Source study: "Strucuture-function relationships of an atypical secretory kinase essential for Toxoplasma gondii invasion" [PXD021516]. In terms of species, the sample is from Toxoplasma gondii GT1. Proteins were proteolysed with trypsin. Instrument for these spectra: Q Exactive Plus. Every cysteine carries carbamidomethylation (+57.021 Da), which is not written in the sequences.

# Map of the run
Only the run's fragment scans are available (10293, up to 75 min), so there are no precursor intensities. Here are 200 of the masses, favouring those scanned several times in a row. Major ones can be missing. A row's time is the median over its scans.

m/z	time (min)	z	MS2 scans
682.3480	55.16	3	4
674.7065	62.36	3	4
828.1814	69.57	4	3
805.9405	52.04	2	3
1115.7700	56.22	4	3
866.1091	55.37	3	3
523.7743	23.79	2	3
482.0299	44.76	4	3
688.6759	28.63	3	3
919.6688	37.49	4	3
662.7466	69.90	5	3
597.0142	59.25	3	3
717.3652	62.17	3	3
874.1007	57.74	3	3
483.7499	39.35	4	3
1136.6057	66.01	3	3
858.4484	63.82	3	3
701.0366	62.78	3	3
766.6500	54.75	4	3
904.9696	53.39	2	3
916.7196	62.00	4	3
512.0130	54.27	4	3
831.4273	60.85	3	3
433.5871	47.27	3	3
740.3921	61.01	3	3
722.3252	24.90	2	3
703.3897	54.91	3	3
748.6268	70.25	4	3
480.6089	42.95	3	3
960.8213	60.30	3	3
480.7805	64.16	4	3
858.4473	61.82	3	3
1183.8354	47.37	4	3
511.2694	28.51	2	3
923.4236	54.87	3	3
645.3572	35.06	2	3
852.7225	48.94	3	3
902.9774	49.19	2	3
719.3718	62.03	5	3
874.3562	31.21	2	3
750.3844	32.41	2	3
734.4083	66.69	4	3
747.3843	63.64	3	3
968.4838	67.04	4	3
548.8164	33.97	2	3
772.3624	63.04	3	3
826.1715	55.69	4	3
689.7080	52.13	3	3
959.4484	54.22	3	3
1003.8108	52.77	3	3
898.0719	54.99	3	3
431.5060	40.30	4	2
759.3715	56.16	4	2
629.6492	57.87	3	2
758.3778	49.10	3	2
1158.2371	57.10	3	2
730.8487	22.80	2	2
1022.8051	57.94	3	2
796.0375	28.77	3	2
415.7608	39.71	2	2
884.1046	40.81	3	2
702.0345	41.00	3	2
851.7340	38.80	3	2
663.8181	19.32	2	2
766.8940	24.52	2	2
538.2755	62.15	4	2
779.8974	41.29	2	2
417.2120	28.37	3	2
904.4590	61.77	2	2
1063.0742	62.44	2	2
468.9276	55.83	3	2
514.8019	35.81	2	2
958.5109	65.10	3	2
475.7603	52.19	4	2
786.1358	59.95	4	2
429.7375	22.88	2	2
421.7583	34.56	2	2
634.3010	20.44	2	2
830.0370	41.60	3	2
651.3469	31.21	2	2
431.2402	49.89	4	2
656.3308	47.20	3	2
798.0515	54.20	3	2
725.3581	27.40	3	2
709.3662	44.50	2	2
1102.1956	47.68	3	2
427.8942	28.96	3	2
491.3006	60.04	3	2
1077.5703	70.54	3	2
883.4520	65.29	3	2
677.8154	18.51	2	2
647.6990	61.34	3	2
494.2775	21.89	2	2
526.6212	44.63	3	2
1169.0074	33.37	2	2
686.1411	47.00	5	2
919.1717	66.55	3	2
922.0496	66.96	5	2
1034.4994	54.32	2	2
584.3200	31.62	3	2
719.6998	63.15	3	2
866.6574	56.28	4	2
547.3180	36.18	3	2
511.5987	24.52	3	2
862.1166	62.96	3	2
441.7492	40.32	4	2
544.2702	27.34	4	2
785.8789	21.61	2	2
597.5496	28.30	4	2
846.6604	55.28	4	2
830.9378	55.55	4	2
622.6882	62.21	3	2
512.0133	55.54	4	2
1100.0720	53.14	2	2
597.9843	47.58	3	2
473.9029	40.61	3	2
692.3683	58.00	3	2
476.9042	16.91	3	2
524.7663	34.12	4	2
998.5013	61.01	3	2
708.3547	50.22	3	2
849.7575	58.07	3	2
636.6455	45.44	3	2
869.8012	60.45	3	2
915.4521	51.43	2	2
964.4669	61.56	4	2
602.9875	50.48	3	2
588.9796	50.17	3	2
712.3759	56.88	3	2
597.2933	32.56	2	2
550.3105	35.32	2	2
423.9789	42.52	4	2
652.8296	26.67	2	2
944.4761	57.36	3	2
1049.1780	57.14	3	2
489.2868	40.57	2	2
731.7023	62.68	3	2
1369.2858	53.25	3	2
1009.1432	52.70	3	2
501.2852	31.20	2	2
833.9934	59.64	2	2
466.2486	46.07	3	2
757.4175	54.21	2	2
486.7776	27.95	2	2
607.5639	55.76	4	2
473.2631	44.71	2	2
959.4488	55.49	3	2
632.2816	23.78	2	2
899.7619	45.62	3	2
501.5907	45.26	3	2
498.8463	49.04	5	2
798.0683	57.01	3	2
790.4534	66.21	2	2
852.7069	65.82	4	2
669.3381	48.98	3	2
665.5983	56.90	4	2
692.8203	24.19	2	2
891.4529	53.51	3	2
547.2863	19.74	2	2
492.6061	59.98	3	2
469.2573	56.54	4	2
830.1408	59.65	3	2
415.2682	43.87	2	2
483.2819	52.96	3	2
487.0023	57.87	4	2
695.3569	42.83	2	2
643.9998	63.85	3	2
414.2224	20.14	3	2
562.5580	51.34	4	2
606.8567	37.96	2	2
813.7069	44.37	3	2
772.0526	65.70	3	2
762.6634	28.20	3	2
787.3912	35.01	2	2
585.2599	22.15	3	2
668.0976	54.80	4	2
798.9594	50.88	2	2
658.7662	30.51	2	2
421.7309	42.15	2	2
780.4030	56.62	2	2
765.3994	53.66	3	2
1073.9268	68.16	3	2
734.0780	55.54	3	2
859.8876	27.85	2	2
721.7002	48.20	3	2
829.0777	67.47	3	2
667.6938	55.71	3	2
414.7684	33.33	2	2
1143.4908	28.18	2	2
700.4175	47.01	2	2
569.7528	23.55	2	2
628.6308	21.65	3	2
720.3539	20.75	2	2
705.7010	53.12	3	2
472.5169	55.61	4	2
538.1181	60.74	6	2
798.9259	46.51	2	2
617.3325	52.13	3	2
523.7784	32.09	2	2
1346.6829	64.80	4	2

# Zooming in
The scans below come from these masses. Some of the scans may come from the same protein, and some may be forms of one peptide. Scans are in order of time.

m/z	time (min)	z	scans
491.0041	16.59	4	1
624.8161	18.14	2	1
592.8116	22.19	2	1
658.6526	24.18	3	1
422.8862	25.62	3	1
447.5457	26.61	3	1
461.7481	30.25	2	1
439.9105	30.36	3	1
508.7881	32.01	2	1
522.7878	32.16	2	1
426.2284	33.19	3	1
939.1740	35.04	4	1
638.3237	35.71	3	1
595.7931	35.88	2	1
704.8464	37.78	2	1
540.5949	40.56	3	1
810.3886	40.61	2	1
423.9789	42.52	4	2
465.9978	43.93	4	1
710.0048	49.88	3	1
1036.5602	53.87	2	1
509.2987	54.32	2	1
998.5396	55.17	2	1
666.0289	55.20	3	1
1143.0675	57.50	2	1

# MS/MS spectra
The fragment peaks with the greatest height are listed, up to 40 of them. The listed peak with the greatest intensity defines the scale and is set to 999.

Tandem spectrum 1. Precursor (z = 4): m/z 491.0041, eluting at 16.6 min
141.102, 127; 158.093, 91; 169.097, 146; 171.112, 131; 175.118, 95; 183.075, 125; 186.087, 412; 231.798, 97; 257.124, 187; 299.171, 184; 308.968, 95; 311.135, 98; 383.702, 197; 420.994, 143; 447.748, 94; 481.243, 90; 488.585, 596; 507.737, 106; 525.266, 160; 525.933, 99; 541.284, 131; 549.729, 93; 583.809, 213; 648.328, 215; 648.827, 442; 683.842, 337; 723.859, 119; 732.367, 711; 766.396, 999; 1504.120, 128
Suggested sequence: LGQAQPAESNAKPQHAASR (firm)
From: Uncharacterized protein (TGGT1_229640, S7V2J6)
Matched peaks: {"175.118": "y1", "541.284": "y5", "766.396": "y7", "383.702": "y7²⁺", "447.748": "y8²⁺", "583.809": "y11²⁺", "648.328": "y12²⁺", "683.842": "y13²⁺", "732.367": "y14²⁺", "488.585": "y14³⁺", "171.112": "b2", "299.171": "b3", "158.093": "y1-NH3", "723.859": "y14-NH3²⁺", "481.243": "b5-NH3", "141.102": "PA-CO internal", "169.097": "PA internal", "186.087": "GQ internal", "257.124": "GQA internal"}

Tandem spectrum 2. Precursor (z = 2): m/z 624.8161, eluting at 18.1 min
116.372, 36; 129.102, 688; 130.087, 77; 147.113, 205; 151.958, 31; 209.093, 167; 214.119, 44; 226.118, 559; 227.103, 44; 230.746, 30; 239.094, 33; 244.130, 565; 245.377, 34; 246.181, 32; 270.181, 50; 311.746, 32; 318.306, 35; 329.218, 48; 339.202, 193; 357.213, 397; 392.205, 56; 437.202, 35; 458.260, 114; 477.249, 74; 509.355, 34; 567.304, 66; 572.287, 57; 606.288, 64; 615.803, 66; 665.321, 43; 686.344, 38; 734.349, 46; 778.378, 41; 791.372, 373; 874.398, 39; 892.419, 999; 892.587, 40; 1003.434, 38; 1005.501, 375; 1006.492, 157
Suggested sequence: DKITGQECAVK (firm)
From: non-specific serine/threonine protein kinase (TGGT1_301440, S7UHK8)
Matched peaks: {"147.113": "y1", "246.181": "y2", "477.249": "y4", "606.288": "y5", "734.349": "y6", "791.372": "y7", "892.419": "y8", "1005.501": "y9", "567.304": "y10²⁺", "244.130": "b2", "357.213": "b3", "458.260": "b4", "129.102": "y1-H2O", "130.087": "y1-NH3", "226.118": "b2-H2O", "227.103": "b2-NH3", "339.202": "b3-H2O", "329.218": "a3"}

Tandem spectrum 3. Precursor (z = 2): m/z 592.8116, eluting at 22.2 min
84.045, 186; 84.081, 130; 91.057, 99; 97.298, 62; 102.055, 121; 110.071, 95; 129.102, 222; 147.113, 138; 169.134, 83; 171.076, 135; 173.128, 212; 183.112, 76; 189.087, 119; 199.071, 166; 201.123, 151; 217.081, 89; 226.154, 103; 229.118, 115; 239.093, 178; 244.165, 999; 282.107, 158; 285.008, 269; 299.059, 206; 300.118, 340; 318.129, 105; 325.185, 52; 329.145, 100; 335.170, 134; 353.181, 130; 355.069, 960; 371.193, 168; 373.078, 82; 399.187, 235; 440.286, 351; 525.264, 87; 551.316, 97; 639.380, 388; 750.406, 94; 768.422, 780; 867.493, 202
Suggested sequence: ESTVEAQPVPK (firm)
From: Formation of crista junctions protein 1 (TGGT1_213670, S7W3J7)
Matched peaks: {"147.113": "y1", "244.165": "y2", "440.286": "y4", "639.380": "y6", "768.422": "y7", "867.493": "y8", "217.081": "b2", "318.129": "b3", "129.102": "y1-H2O", "226.154": "y2-H2O", "551.316": "y5-NH3", "750.406": "y7-H2O", "199.071": "b2-H2O", "300.118": "b3-H2O", "399.187": "b4-H2O", "102.055": "a1", "189.087": "a2", "173.128": "TV-CO internal", "183.112": "TV-H2O internal", "201.123": "TV internal", "229.118": "VE internal", "325.185": "QPV internal", "329.145": "EAQ internal", "84.045": "immonium E-H2O", "84.081": "immonium K-NH3"}

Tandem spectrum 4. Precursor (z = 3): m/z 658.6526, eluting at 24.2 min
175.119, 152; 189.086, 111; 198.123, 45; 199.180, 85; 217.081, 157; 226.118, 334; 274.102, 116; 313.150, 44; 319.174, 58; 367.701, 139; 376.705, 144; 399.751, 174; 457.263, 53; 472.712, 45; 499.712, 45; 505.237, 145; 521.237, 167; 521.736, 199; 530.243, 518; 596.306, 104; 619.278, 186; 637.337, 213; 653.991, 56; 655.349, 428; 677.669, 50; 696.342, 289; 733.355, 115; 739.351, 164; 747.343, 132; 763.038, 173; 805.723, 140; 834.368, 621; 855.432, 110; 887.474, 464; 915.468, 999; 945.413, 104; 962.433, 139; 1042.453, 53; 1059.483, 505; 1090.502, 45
Suggested sequence: RPGLSGSPYPQSQNGSGER (firm)
From: RNA helicase (TGGT1_313010, S7W8B2)
Matched peaks: {"175.119": "y1", "505.237": "y5", "619.278": "y6", "747.343": "y7", "834.368": "y8", "962.433": "y9", "1059.483": "y10", "530.243": "y10²⁺", "655.349": "b7", "376.705": "b8²⁺", "915.468": "b9", "472.712": "y9-H2O²⁺", "1042.453": "y10-NH3", "521.237": "y10-H2O²⁺", "521.736": "y10-NH3²⁺", "637.337": "b7-H2O", "319.174": "b7-H2O²⁺", "367.701": "b8-H2O²⁺", "887.474": "a9", "198.123": "PQ-CO internal", "226.118": "PQ internal", "274.102": "SGE internal", "313.150": "PQS internal"}

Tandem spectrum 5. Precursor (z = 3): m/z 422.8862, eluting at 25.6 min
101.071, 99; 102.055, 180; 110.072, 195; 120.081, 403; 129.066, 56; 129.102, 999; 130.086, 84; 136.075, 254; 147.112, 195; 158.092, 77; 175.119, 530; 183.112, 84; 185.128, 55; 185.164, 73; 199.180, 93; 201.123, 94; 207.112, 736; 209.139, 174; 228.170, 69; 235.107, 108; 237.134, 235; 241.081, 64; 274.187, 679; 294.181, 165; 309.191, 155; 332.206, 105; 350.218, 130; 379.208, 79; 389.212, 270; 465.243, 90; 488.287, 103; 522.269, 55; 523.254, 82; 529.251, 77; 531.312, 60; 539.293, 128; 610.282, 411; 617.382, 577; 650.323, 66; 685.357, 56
Suggested sequence: HVIDGQEVDVR (firm)
From: RNA recognition motif-containing protein (TGGT1_310050, S7UT12)
Matched peaks: {"175.119": "y1", "274.187": "y2", "389.212": "y3", "488.287": "y4", "237.134": "b2", "350.218": "b3", "465.243": "b4", "522.269": "b5", "650.323": "b6", "158.092": "y1-NH3", "332.206": "b3-H2O", "209.139": "a2", "101.071": "immonium Q", "102.055": "immonium E", "110.072": "immonium H"}

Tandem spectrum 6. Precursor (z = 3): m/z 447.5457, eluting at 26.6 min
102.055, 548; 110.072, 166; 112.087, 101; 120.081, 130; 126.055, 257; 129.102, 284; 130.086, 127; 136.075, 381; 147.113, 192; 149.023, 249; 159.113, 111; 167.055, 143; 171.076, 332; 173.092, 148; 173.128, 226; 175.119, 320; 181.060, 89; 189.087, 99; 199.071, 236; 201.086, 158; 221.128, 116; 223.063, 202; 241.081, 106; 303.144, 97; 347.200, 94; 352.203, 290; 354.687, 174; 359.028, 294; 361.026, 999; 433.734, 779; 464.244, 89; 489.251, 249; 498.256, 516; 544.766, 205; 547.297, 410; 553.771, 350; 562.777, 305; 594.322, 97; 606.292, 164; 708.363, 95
Suggested sequence: ESEEYRPFQR (firm)
From: Putative RER1 protein (TGGT1_291300, A0A125YZA4)
Matched peaks: {"175.119": "y1", "547.297": "y4", "352.203": "y5²⁺", "433.734": "y6²⁺", "498.256": "y7²⁺", "562.777": "y8²⁺", "606.292": "y9²⁺", "489.251": "y7-H2O²⁺", "553.771": "y8-H2O²⁺", "199.071": "b2-H2O", "102.055": "a1", "189.087": "a2", "112.087": "immonium R-NH3", "120.081": "immonium F", "136.075": "immonium Y"}

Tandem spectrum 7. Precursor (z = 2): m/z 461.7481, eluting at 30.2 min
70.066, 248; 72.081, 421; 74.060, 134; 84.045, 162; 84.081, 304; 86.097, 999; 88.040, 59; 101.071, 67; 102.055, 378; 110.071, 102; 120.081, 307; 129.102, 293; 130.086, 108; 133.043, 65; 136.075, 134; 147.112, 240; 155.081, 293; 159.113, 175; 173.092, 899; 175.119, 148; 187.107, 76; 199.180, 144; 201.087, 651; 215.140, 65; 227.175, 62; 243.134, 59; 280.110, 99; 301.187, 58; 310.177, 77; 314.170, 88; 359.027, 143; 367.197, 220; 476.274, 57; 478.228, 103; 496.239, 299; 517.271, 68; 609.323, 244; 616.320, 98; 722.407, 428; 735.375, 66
Suggested sequence: AELIEGYK (firm)
From: non-specific serine/threonine protein kinase (TGGT1_301440, S7UHK8)
Matched peaks: {"147.112": "y1", "310.177": "y2", "367.197": "y3", "496.239": "y4", "609.323": "y5", "722.407": "y6", "201.087": "b2", "314.170": "b3", "129.102": "y1-H2O", "130.086": "y1-NH3", "478.228": "y4-H2O", "173.092": "a2", "199.180": "LI-CO internal", "215.140": "EL-CO internal", "227.175": "LI internal", "243.134": "EL internal", "84.045": "immonium E-H2O", "84.081": "immonium K-NH3", "86.097": "immonium L/I", "102.055": "immonium E", "136.075": "immonium Y"}

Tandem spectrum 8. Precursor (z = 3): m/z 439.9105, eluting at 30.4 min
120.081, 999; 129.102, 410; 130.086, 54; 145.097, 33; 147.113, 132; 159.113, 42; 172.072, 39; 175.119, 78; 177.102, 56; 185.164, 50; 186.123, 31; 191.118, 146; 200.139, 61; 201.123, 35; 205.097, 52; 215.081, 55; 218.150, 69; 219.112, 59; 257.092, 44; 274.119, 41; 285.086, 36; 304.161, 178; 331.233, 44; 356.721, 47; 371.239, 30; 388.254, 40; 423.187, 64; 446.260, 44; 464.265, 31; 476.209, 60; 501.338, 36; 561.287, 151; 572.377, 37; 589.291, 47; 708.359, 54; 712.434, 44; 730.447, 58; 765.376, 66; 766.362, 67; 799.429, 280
Suggested sequence: FATAKPLLGDER (firm)
From: RNA recognition motif-containing protein (TGGT1_310050, S7UT12)
Matched peaks: {"175.119": "y1", "304.161": "y2", "476.209": "y4", "589.291": "y5", "799.429": "y7", "464.265": "y8²⁺", "219.112": "b2", "191.118": "a2", "200.139": "AK internal", "120.081": "immonium F"}

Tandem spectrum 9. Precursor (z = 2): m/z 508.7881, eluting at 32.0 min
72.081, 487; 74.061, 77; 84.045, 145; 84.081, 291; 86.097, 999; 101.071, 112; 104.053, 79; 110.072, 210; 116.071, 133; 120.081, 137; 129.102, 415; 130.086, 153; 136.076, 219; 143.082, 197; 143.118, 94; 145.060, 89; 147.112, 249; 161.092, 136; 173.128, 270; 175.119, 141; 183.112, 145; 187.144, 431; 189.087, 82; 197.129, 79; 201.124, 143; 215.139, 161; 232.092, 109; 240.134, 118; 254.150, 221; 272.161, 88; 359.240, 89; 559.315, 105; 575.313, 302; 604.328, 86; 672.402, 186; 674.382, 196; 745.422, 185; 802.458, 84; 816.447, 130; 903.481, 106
Suggested sequence: LSAAVTDAIR (firm)
From: Actin-like protein ALP3b (TGGT1_248890, S7WGJ5)
Matched peaks: {"175.119": "y1", "359.240": "y3", "575.313": "y5", "674.382": "y6", "745.422": "y7", "816.447": "y8", "903.481": "y9", "201.124": "b2", "272.161": "b3", "183.112": "b2-H2O", "254.150": "b3-H2O", "173.128": "a2", "143.082": "AA internal", "72.081": "immonium V", "74.061": "immonium T", "86.097": "immonium L/I"}

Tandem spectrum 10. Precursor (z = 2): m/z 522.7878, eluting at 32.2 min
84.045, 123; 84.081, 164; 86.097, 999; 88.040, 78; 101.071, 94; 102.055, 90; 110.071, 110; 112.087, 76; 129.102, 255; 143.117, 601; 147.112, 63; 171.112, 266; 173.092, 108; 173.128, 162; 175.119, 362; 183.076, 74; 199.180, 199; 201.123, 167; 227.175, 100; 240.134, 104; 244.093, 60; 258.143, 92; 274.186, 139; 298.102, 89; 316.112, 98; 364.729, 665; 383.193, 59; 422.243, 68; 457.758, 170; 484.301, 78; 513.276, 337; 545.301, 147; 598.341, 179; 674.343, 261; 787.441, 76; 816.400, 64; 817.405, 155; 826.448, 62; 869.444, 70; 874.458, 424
Suggested sequence: AVSLEEIQR (firm)
From: Formation of crista junctions protein 1 (TGGT1_213670, S7W3J7)
Matched peaks: {"175.119": "y1", "545.301": "y4", "674.343": "y5", "874.458": "y7", "171.112": "b2", "258.143": "b3", "240.134": "b3-H2O", "143.117": "a2", "173.128": "SL-CO internal", "201.123": "SL internal", "84.045": "immonium E-H2O", "86.097": "immonium L/I", "101.071": "immonium Q", "102.055": "immonium E", "112.087": "immonium R-NH3"}

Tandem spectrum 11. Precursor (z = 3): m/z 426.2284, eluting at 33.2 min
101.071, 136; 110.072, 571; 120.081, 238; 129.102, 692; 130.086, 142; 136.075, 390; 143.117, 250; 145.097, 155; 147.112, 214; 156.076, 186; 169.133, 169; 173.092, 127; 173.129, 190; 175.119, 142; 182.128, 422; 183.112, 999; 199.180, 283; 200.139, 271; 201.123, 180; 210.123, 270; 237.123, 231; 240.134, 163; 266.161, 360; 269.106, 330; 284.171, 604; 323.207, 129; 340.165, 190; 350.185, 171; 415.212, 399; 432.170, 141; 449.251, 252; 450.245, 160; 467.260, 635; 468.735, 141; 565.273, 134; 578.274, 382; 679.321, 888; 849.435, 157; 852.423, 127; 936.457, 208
Suggested sequence: QVLSGITYMHK (firm)
From: non-specific serine/threonine protein kinase (TGGT1_301440, S7UHK8)
Matched peaks: {"147.112": "y1", "284.171": "y2", "415.212": "y3", "578.274": "y4", "679.321": "y5", "340.165": "y5²⁺", "936.457": "y8", "468.735": "y8²⁺", "129.102": "y1-H2O", "130.086": "y1-NH3", "266.161": "y2-H2O", "210.123": "b2-H2O", "323.207": "b3-H2O", "467.260": "b5-H2O", "101.071": "a1", "200.139": "a2", "173.129": "LS-CO internal", "183.112": "LS-H2O internal", "201.123": "LS internal", "269.106": "MH internal", "432.170": "YMH internal", "110.072": "immonium H", "136.075": "immonium Y"}

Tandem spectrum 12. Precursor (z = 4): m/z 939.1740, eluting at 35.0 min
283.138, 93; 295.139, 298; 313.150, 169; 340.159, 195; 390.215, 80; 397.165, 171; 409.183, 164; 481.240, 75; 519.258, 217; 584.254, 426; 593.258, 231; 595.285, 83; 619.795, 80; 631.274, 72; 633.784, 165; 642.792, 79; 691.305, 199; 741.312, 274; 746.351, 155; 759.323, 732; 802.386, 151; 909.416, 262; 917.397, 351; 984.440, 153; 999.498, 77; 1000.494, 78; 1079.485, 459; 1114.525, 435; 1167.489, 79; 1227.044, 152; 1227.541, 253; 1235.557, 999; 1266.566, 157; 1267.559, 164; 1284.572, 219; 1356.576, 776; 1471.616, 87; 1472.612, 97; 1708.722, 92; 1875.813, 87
Suggested sequence: MQHFSQPQNSVPSQPANPAHVDPNNNPEGDEGWK (good)
From: RNA helicase (TGGT1_313010, S7W8B2)
Matched peaks: {"390.215": "y3", "519.258": "y4", "691.305": "y6", "917.397": "y8", "1356.576": "y12", "1471.616": "y13", "1875.813": "y17", "1079.485": "y20²⁺", "1235.557": "y23²⁺", "397.165": "b3", "631.274": "b5", "759.323": "b6", "984.440": "b8", "593.258": "b10²⁺", "1284.572": "b11", "642.792": "b11²⁺", "1227.044": "y23-NH3²⁺", "741.312": "b6-H2O", "1167.489": "b10-H2O", "584.254": "b10-H2O²⁺", "1266.566": "b11-H2O", "1267.559": "b11-NH3", "633.784": "b11-H2O²⁺", "283.138": "PAN internal", "295.139": "SQP-H2O internal", "313.150": "SQP internal", "340.159": "PQN internal", "481.240": "PSQPA internal", "595.285": "PSQPAN internal", "1227.541": "y23-NH3²⁺+i", "1472.612": "y13+i"}

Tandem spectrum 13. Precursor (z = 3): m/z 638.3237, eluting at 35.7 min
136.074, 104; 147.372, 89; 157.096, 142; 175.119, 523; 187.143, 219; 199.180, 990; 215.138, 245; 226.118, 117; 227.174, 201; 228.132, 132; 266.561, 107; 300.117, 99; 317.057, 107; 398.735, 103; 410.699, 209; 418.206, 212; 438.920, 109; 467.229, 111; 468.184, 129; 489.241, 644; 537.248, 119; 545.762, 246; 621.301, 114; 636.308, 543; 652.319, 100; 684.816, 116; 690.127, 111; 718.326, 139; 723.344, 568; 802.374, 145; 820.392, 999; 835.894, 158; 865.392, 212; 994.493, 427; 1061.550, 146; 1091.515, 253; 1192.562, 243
Suggested sequence: LINSVGHTGDVPSFAGADR (firm)
From: SKIP/SNW domain-containing protein (TGGT1_233190, S7V311)
Matched peaks: {"175.119": "y1", "418.206": "y4", "489.241": "y5", "636.308": "y6", "723.344": "y7", "820.392": "y8", "410.699": "y8²⁺", "1091.515": "y11", "1192.562": "y12", "227.174": "b2", "994.493": "b10", "802.374": "y8-H2O", "537.248": "y11-H2O²⁺", "684.816": "y14-H2O²⁺", "199.180": "a2", "157.096": "VG internal", "228.132": "IN internal"}

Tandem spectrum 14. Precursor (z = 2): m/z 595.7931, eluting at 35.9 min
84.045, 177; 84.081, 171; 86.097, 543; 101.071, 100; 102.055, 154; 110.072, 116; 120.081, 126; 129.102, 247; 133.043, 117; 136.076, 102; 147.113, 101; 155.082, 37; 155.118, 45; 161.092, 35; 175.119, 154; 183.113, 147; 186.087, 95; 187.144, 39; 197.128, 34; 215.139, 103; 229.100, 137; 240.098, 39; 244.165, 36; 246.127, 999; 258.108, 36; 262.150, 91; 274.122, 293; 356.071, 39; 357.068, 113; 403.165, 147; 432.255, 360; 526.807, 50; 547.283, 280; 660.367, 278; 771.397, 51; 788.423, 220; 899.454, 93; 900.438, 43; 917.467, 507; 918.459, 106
Suggested sequence: CLEQLDGLSR (firm)
From: Formation of crista junctions protein 1 (TGGT1_213670, S7W3J7)
Matched peaks: {"175.119": "y1", "262.150": "y2", "432.255": "y4", "547.283": "y5", "660.367": "y6", "788.423": "y7", "917.467": "y8", "274.122": "b2", "403.165": "b3", "771.397": "y7-NH3", "899.454": "y8-H2O", "900.438": "y8-NH3", "133.043": "a1", "246.127": "a2", "240.098": "EQ-H2O internal", "258.108": "EQ internal", "84.045": "immonium E-H2O", "86.097": "immonium L/I", "101.071": "immonium Q", "102.055": "immonium E"}

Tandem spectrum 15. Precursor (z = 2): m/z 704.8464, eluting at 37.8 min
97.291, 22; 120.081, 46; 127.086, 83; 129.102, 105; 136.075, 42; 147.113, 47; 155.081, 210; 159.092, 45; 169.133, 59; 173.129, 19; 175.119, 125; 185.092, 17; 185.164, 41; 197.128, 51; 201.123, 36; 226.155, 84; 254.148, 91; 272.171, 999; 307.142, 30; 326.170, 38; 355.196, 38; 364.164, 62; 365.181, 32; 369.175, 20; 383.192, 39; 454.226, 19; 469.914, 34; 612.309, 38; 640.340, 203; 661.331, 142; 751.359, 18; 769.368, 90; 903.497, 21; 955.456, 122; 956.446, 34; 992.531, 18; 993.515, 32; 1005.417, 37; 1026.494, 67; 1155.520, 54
Suggested sequence: GPVEAWEPGVDPR (firm)
From: RNA recognition motif-containing protein (TGGT1_310050, S7UT12)
Matched peaks: {"175.119": "y1", "272.171": "y2", "640.340": "y6", "955.456": "y8", "1026.494": "y9", "155.081": "b2", "254.148": "b3", "383.192": "b4", "454.226": "b5", "365.181": "b4-H2O", "127.086": "a2", "226.155": "a3", "355.196": "a4", "169.133": "PV-CO internal", "197.128": "PV internal", "326.170": "PVE internal", "369.175": "PGVD internal", "159.092": "immonium W"}

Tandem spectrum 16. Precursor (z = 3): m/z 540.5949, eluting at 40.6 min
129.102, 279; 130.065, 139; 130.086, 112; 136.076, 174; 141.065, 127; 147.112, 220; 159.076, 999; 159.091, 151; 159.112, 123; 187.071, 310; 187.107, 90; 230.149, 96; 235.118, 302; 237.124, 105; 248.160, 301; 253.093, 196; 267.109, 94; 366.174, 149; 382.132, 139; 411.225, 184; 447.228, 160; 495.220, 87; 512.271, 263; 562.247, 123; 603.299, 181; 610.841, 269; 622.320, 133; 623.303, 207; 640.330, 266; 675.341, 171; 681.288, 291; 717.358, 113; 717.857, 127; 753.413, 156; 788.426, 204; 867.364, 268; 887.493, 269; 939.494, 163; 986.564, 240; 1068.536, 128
Suggested sequence: DALDHEWIQTYTK (firm)
From: non-specific serine/threonine protein kinase (TGGT1_301440, S7UHK8)
Matched peaks: {"147.112": "y1", "248.160": "y2", "411.225": "y3", "512.271": "y4", "640.330": "y5", "753.413": "y6", "939.494": "y7", "1068.536": "y8", "603.299": "y9²⁺", "717.358": "y11²⁺", "187.071": "b2", "681.288": "b6", "867.364": "b7", "129.102": "y1-H2O", "130.086": "y1-NH3", "230.149": "y2-H2O", "622.320": "y5-H2O", "623.303": "y5-NH3", "159.076": "a2", "253.093": "DH internal", "267.109": "HE internal", "366.174": "LDH internal", "382.132": "DHE internal", "495.220": "LDHE internal", "136.076": "immonium Y", "159.091": "immonium W", "717.857": "y11²⁺+i"}

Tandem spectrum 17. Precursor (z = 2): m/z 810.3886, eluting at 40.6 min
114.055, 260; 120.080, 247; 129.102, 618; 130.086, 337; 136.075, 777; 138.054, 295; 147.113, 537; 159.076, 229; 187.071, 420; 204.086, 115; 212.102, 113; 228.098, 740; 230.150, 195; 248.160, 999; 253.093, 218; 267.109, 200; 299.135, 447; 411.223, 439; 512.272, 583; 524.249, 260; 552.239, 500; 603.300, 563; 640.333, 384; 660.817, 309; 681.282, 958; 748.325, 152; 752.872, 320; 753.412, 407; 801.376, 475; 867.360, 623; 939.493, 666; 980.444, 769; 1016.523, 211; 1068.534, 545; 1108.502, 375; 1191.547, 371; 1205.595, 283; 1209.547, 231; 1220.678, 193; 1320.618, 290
Same neutral mass as scan 16, in a different charge state and at about the same time. The peaks in common include scan 16's y2, y3, y4, y5, y6, y7, y8 and y9²⁺.
Suggested sequence: DALDHEWIQTYTK (firm)
From: non-specific serine/threonine protein kinase (TGGT1_301440, S7UHK8)
Matched peaks: {"147.113": "y1", "248.160": "y2", "411.223": "y3", "512.272": "y4", "640.333": "y5", "753.412": "y6", "939.493": "y7", "1068.534": "y8", "1205.595": "y9", "603.300": "y9²⁺", "1320.618": "y10", "660.817": "y10²⁺", "752.872": "y12²⁺", "187.071": "b2", "552.239": "b5", "681.282": "b6", "867.360": "b7", "980.444": "b8", "1108.502": "b9", "1209.547": "b10", "129.102": "y1-H2O", "130.086": "y1-NH3", "230.150": "y2-H2O", "1191.547": "b10-H2O", "159.076": "a2", "524.249": "a5", "801.376": "precursor-H2O²⁺", "253.093": "DH internal", "267.109": "HE internal", "136.075": "immonium Y"}

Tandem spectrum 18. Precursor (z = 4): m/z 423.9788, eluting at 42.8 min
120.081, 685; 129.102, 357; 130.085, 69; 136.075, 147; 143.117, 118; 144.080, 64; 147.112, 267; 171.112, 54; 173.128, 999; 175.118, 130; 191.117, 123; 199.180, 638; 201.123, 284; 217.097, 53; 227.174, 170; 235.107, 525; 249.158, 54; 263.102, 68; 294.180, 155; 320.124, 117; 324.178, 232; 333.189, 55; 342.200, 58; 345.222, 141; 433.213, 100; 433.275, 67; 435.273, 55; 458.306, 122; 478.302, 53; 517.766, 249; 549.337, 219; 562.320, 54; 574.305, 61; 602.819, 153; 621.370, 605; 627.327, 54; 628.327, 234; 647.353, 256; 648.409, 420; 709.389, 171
Suggested sequence: IIDFGLSTHFEASKK (firm)
From: non-specific serine/threonine protein kinase (TGGT1_301440, S7UHK8)
Matched peaks: {"147.112": "y1", "433.275": "y4", "562.320": "y5", "709.389": "y6", "517.766": "y9²⁺", "574.305": "y10²⁺", "602.819": "y11²⁺", "227.174": "b2", "342.200": "b3", "129.102": "y1-H2O", "130.085": "y1-NH3", "199.180": "a2", "320.124": "DFG internal", "120.081": "immonium F"}

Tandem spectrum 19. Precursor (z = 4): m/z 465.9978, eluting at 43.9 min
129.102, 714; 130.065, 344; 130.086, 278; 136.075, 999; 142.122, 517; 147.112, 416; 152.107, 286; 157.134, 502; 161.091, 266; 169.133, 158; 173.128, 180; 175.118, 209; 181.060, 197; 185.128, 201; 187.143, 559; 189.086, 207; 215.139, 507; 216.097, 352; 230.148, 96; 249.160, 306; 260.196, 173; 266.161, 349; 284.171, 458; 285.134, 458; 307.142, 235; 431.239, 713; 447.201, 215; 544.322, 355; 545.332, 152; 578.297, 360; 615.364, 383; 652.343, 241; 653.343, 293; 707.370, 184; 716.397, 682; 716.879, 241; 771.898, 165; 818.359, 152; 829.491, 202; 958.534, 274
Suggested sequence: LTSQDETKELTAIFHK (firm)
From: non-specific serine/threonine protein kinase (TGGT1_301440, S7UHK8)
Matched peaks: {"147.112": "y1", "284.171": "y2", "431.239": "y3", "544.322": "y4", "615.364": "y5", "829.491": "y7", "958.534": "y8", "215.139": "b2", "129.102": "y1-H2O", "130.086": "y1-NH3", "266.161": "y2-H2O", "771.898": "y13-NH3²⁺", "187.143": "a2"}

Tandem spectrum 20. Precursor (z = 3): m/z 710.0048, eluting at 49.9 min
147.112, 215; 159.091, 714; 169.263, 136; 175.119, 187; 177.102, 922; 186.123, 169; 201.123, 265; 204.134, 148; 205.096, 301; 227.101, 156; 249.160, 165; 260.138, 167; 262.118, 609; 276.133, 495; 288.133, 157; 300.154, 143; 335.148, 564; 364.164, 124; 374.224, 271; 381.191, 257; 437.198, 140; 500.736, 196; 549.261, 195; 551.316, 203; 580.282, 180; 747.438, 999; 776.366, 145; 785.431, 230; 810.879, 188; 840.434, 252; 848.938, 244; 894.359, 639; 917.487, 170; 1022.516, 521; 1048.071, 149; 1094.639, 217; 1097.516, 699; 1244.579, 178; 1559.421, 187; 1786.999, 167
Suggested sequence: GFGFVTFQFPHSAQNCVGK (firm)
From: RNA recognition motif-containing protein (TGGT1_310050, S7UT12)
Matched peaks: {"147.112": "y1", "204.134": "y2", "776.366": "y7", "500.736": "y9²⁺", "1097.516": "y10", "549.261": "y10²⁺", "1244.579": "y11", "810.879": "y14²⁺", "205.096": "b2", "262.118": "b3", "186.123": "y2-H2O", "177.102": "a2"}

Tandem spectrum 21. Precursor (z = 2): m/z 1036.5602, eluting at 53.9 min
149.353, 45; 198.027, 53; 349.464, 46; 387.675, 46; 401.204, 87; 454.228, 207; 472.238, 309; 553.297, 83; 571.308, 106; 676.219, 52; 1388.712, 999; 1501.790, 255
Suggested sequence: DTLAAVIPTGGGTLSPGFLER (tentative)
From: Actin-like protein ALP3b (TGGT1_248890, S7WGJ5), if the peptide is right
Matched peaks: {"1388.712": "y14", "1501.790": "y15", "401.204": "b4", "472.238": "b5", "571.308": "b6", "454.228": "b5-H2O", "553.297": "b6-H2O"}

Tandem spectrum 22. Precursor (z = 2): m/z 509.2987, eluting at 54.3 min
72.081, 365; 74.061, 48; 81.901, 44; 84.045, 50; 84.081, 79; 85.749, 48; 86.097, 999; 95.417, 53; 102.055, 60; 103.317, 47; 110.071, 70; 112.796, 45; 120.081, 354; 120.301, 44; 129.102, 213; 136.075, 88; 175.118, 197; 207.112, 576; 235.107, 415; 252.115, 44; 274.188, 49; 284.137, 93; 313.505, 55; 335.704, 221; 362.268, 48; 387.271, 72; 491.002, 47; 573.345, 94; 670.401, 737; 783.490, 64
Suggested sequence: SFLPWLVR (firm)
From: RNA helicase (UPF2 interacting domain) protein (TGGT1_291820, S7W417)
Matched peaks: {"175.118": "y1", "274.188": "y2", "387.271": "y3", "573.345": "y4", "670.401": "y5", "335.704": "y5²⁺", "783.490": "y6", "235.107": "b2", "207.112": "a2", "284.137": "PW internal", "72.081": "immonium V", "86.097": "immonium L/I", "120.081": "immonium F"}

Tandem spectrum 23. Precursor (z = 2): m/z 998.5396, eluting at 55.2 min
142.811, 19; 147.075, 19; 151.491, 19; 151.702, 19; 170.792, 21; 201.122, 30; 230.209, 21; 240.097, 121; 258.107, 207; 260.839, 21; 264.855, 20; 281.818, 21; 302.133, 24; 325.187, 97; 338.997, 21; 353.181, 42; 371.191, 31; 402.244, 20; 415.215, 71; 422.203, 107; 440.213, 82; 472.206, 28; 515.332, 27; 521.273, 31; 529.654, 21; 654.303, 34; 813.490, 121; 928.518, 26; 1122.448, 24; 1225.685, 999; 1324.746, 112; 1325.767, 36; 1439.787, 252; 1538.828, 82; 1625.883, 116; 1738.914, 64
Suggested sequence: EQISVDVPSLDNAILNIR (firm)
From: non-specific serine/threonine protein kinase (TGGT1_301440, S7UHK8)
Matched peaks: {"402.244": "y3", "515.332": "y4", "813.490": "y7", "928.518": "y8", "1225.685": "y11", "1324.746": "y12", "1439.787": "y13", "1625.883": "y15", "258.107": "b2", "371.191": "b3", "240.097": "b2-H2O", "353.181": "b3-H2O", "440.213": "b4-H2O", "654.303": "b6-H2O", "201.122": "IS internal", "302.133": "SVD internal", "415.215": "ISVD internal"}

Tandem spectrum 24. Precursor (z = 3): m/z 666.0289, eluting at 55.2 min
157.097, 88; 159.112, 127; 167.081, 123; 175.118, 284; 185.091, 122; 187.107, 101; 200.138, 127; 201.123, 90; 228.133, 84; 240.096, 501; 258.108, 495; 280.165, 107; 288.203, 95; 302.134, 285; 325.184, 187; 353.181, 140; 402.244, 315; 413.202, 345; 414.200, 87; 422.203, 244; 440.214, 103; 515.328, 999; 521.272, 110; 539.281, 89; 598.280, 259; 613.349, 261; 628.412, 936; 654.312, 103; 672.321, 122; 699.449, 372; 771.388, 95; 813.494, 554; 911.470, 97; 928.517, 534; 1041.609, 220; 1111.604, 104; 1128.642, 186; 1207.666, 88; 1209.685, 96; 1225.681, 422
Same neutral mass as scan 23, at another charge and at about the same time. Recurring here: scan 23's b2, y3, y4, y7, y8 and y11.
Suggested sequence: EQISVDVPSLDNAILNIR (firm)
From: non-specific serine/threonine protein kinase (TGGT1_301440, S7UHK8)
Matched peaks: {"175.118": "y1", "288.203": "y2", "402.244": "y3", "515.328": "y4", "628.412": "y5", "699.449": "y6", "813.494": "y7", "928.517": "y8", "1041.609": "y9", "1128.642": "y10", "1225.681": "y11", "613.349": "y11²⁺", "258.108": "b2", "672.321": "b6", "771.388": "b7", "1111.604": "y10-NH3", "1207.666": "y11-H2O", "240.096": "b2-H2O", "353.181": "b3-H2O", "440.214": "b4-H2O", "539.281": "b5-H2O", "654.312": "b6-H2O", "157.097": "PS-CO internal", "159.112": "SV-CO internal", "167.081": "PS-H2O internal", "185.091": "PS internal", "187.107": "SV internal", "200.138": "LN-CO internal", "201.123": "IS internal", "228.133": "LN internal", "302.134": "SVD internal", "413.202": "PSLD internal", "414.200": "LDNA internal", "598.280": "PSLDNA internal"}

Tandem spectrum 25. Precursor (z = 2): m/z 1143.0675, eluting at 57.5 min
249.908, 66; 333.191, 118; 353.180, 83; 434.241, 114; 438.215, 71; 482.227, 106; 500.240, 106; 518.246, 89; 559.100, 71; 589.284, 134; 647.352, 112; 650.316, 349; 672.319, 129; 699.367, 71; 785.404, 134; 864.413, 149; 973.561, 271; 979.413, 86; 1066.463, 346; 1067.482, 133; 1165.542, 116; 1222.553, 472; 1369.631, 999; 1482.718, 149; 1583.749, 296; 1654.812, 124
Suggested sequence: ISSTELATIFGVSDVDSETWK (firm)
From: non-specific serine/threonine protein kinase (TGGT1_301440, S7UHK8)
Matched peaks: {"333.191": "y2", "434.241": "y3", "650.316": "y5", "864.413": "y7", "1066.463": "y9", "1165.542": "y10", "1222.553": "y11", "1369.631": "y12", "1482.718": "y13", "1583.749": "y14", "1654.812": "y15", "518.246": "b5", "500.240": "b5-H2O", "785.404": "b8-H2O"}

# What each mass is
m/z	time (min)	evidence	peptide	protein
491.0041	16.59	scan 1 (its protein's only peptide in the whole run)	LGQAQPAESNAKPQHAASR	Uncharacterized protein (S7V2J6) (rests on one peptide)
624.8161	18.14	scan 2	DKITGQECAVK	non-specific serine/threonine protein kinase (S7UHK8)
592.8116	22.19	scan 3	ESTVEAQPVPK	Formation of crista junctions protein 1 (S7W3J7)
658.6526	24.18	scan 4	RPGLSGSPYPQSQNGSGER	RNA helicase (S7W8B2)
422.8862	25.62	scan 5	HVIDGQEVDVR	RNA recognition motif-containing protein (S7UT12)
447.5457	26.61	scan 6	ESEEYRPFQR	Putative RER1 protein (A0A125YZA4)
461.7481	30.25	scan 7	AELIEGYK	non-specific serine/threonine protein kinase (S7UHK8)
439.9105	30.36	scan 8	FATAKPLLGDER	RNA recognition motif-containing protein (S7UT12)
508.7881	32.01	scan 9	LSAAVTDAIR	Actin-like protein ALP3b (S7WGJ5)
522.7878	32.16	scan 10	AVSLEEIQR	Formation of crista junctions protein 1 (S7W3J7)
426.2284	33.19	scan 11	QVLSGITYMHK	non-specific serine/threonine protein kinase (S7UHK8)
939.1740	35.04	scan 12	MQHFSQPQNSVPSQPANPAHVDPNNNPEGDEGWK	RNA helicase (S7W8B2)
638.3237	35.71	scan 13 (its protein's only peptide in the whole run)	LINSVGHTGDVPSFAGADR	SKIP/SNW domain-containing protein (S7V311) (rests on one peptide)
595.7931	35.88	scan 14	CLEQLDGLSR	Formation of crista junctions protein 1 (S7W3J7)
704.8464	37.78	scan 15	GPVEAWEPGVDPR	RNA recognition motif-containing protein (S7UT12)
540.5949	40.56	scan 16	DALDHEWIQTYTK	non-specific serine/threonine protein kinase (S7UHK8)
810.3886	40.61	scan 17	DALDHEWIQTYTK	non-specific serine/threonine protein kinase (S7UHK8)
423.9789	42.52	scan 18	IIDFGLSTHFEASKK	non-specific serine/threonine protein kinase (S7UHK8)
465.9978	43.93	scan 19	LTSQDETKELTAIFHK	non-specific serine/threonine protein kinase (S7UHK8)
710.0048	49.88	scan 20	GFGFVTFQFPHSAQNCVGK	RNA recognition motif-containing protein (S7UT12)
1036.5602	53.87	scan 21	DTLAAVIPTGGGTLSPGFLER (uncertain)	Actin-like protein ALP3b (S7WGJ5), if the peptide is right
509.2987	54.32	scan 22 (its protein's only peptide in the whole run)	SFLPWLVR	RNA helicase (UPF2 interacting domain) protein (S7W417) (rests on one peptide)
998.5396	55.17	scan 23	EQISVDVPSLDNAILNIR	non-specific serine/threonine protein kinase (S7UHK8)
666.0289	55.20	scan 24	EQISVDVPSLDNAILNIR	non-specific serine/threonine protein kinase (S7UHK8)
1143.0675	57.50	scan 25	ISSTELATIFGVSDVDSETWK	non-specific serine/threonine protein kinase (S7UHK8)

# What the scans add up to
- Scans 2, 7, 11, 16, 17, 18, 19, 23, 24 and 25: 8 peptides of non-specific serine/threonine protein kinase (TGGT1_301440, S7UHK8). These scans cover residues 70-80, 157-167, 193-207, 376-406, 426-441, 453-460 and 533-553 of its 582 residues.
- Scans 3, 10 and 14: 3 peptides of Formation of crista junctions protein 1 (TGGT1_213670, S7W3J7). These scans cover residues 379-389 and 740-758 of its 790 residues.
- Scans 4 and 12: 2 peptides of RNA helicase (TGGT1_313010, S7W8B2). These scans cover residues 9-27 and 46-79 of its 475 residues.
- Scans 5, 8, 15 and 20: 4 peptides of RNA recognition motif-containing protein (TGGT1_310050, S7UT12). These scans cover residues 39-51, 158-168, 230-248 and 265-276 of its 420 residues.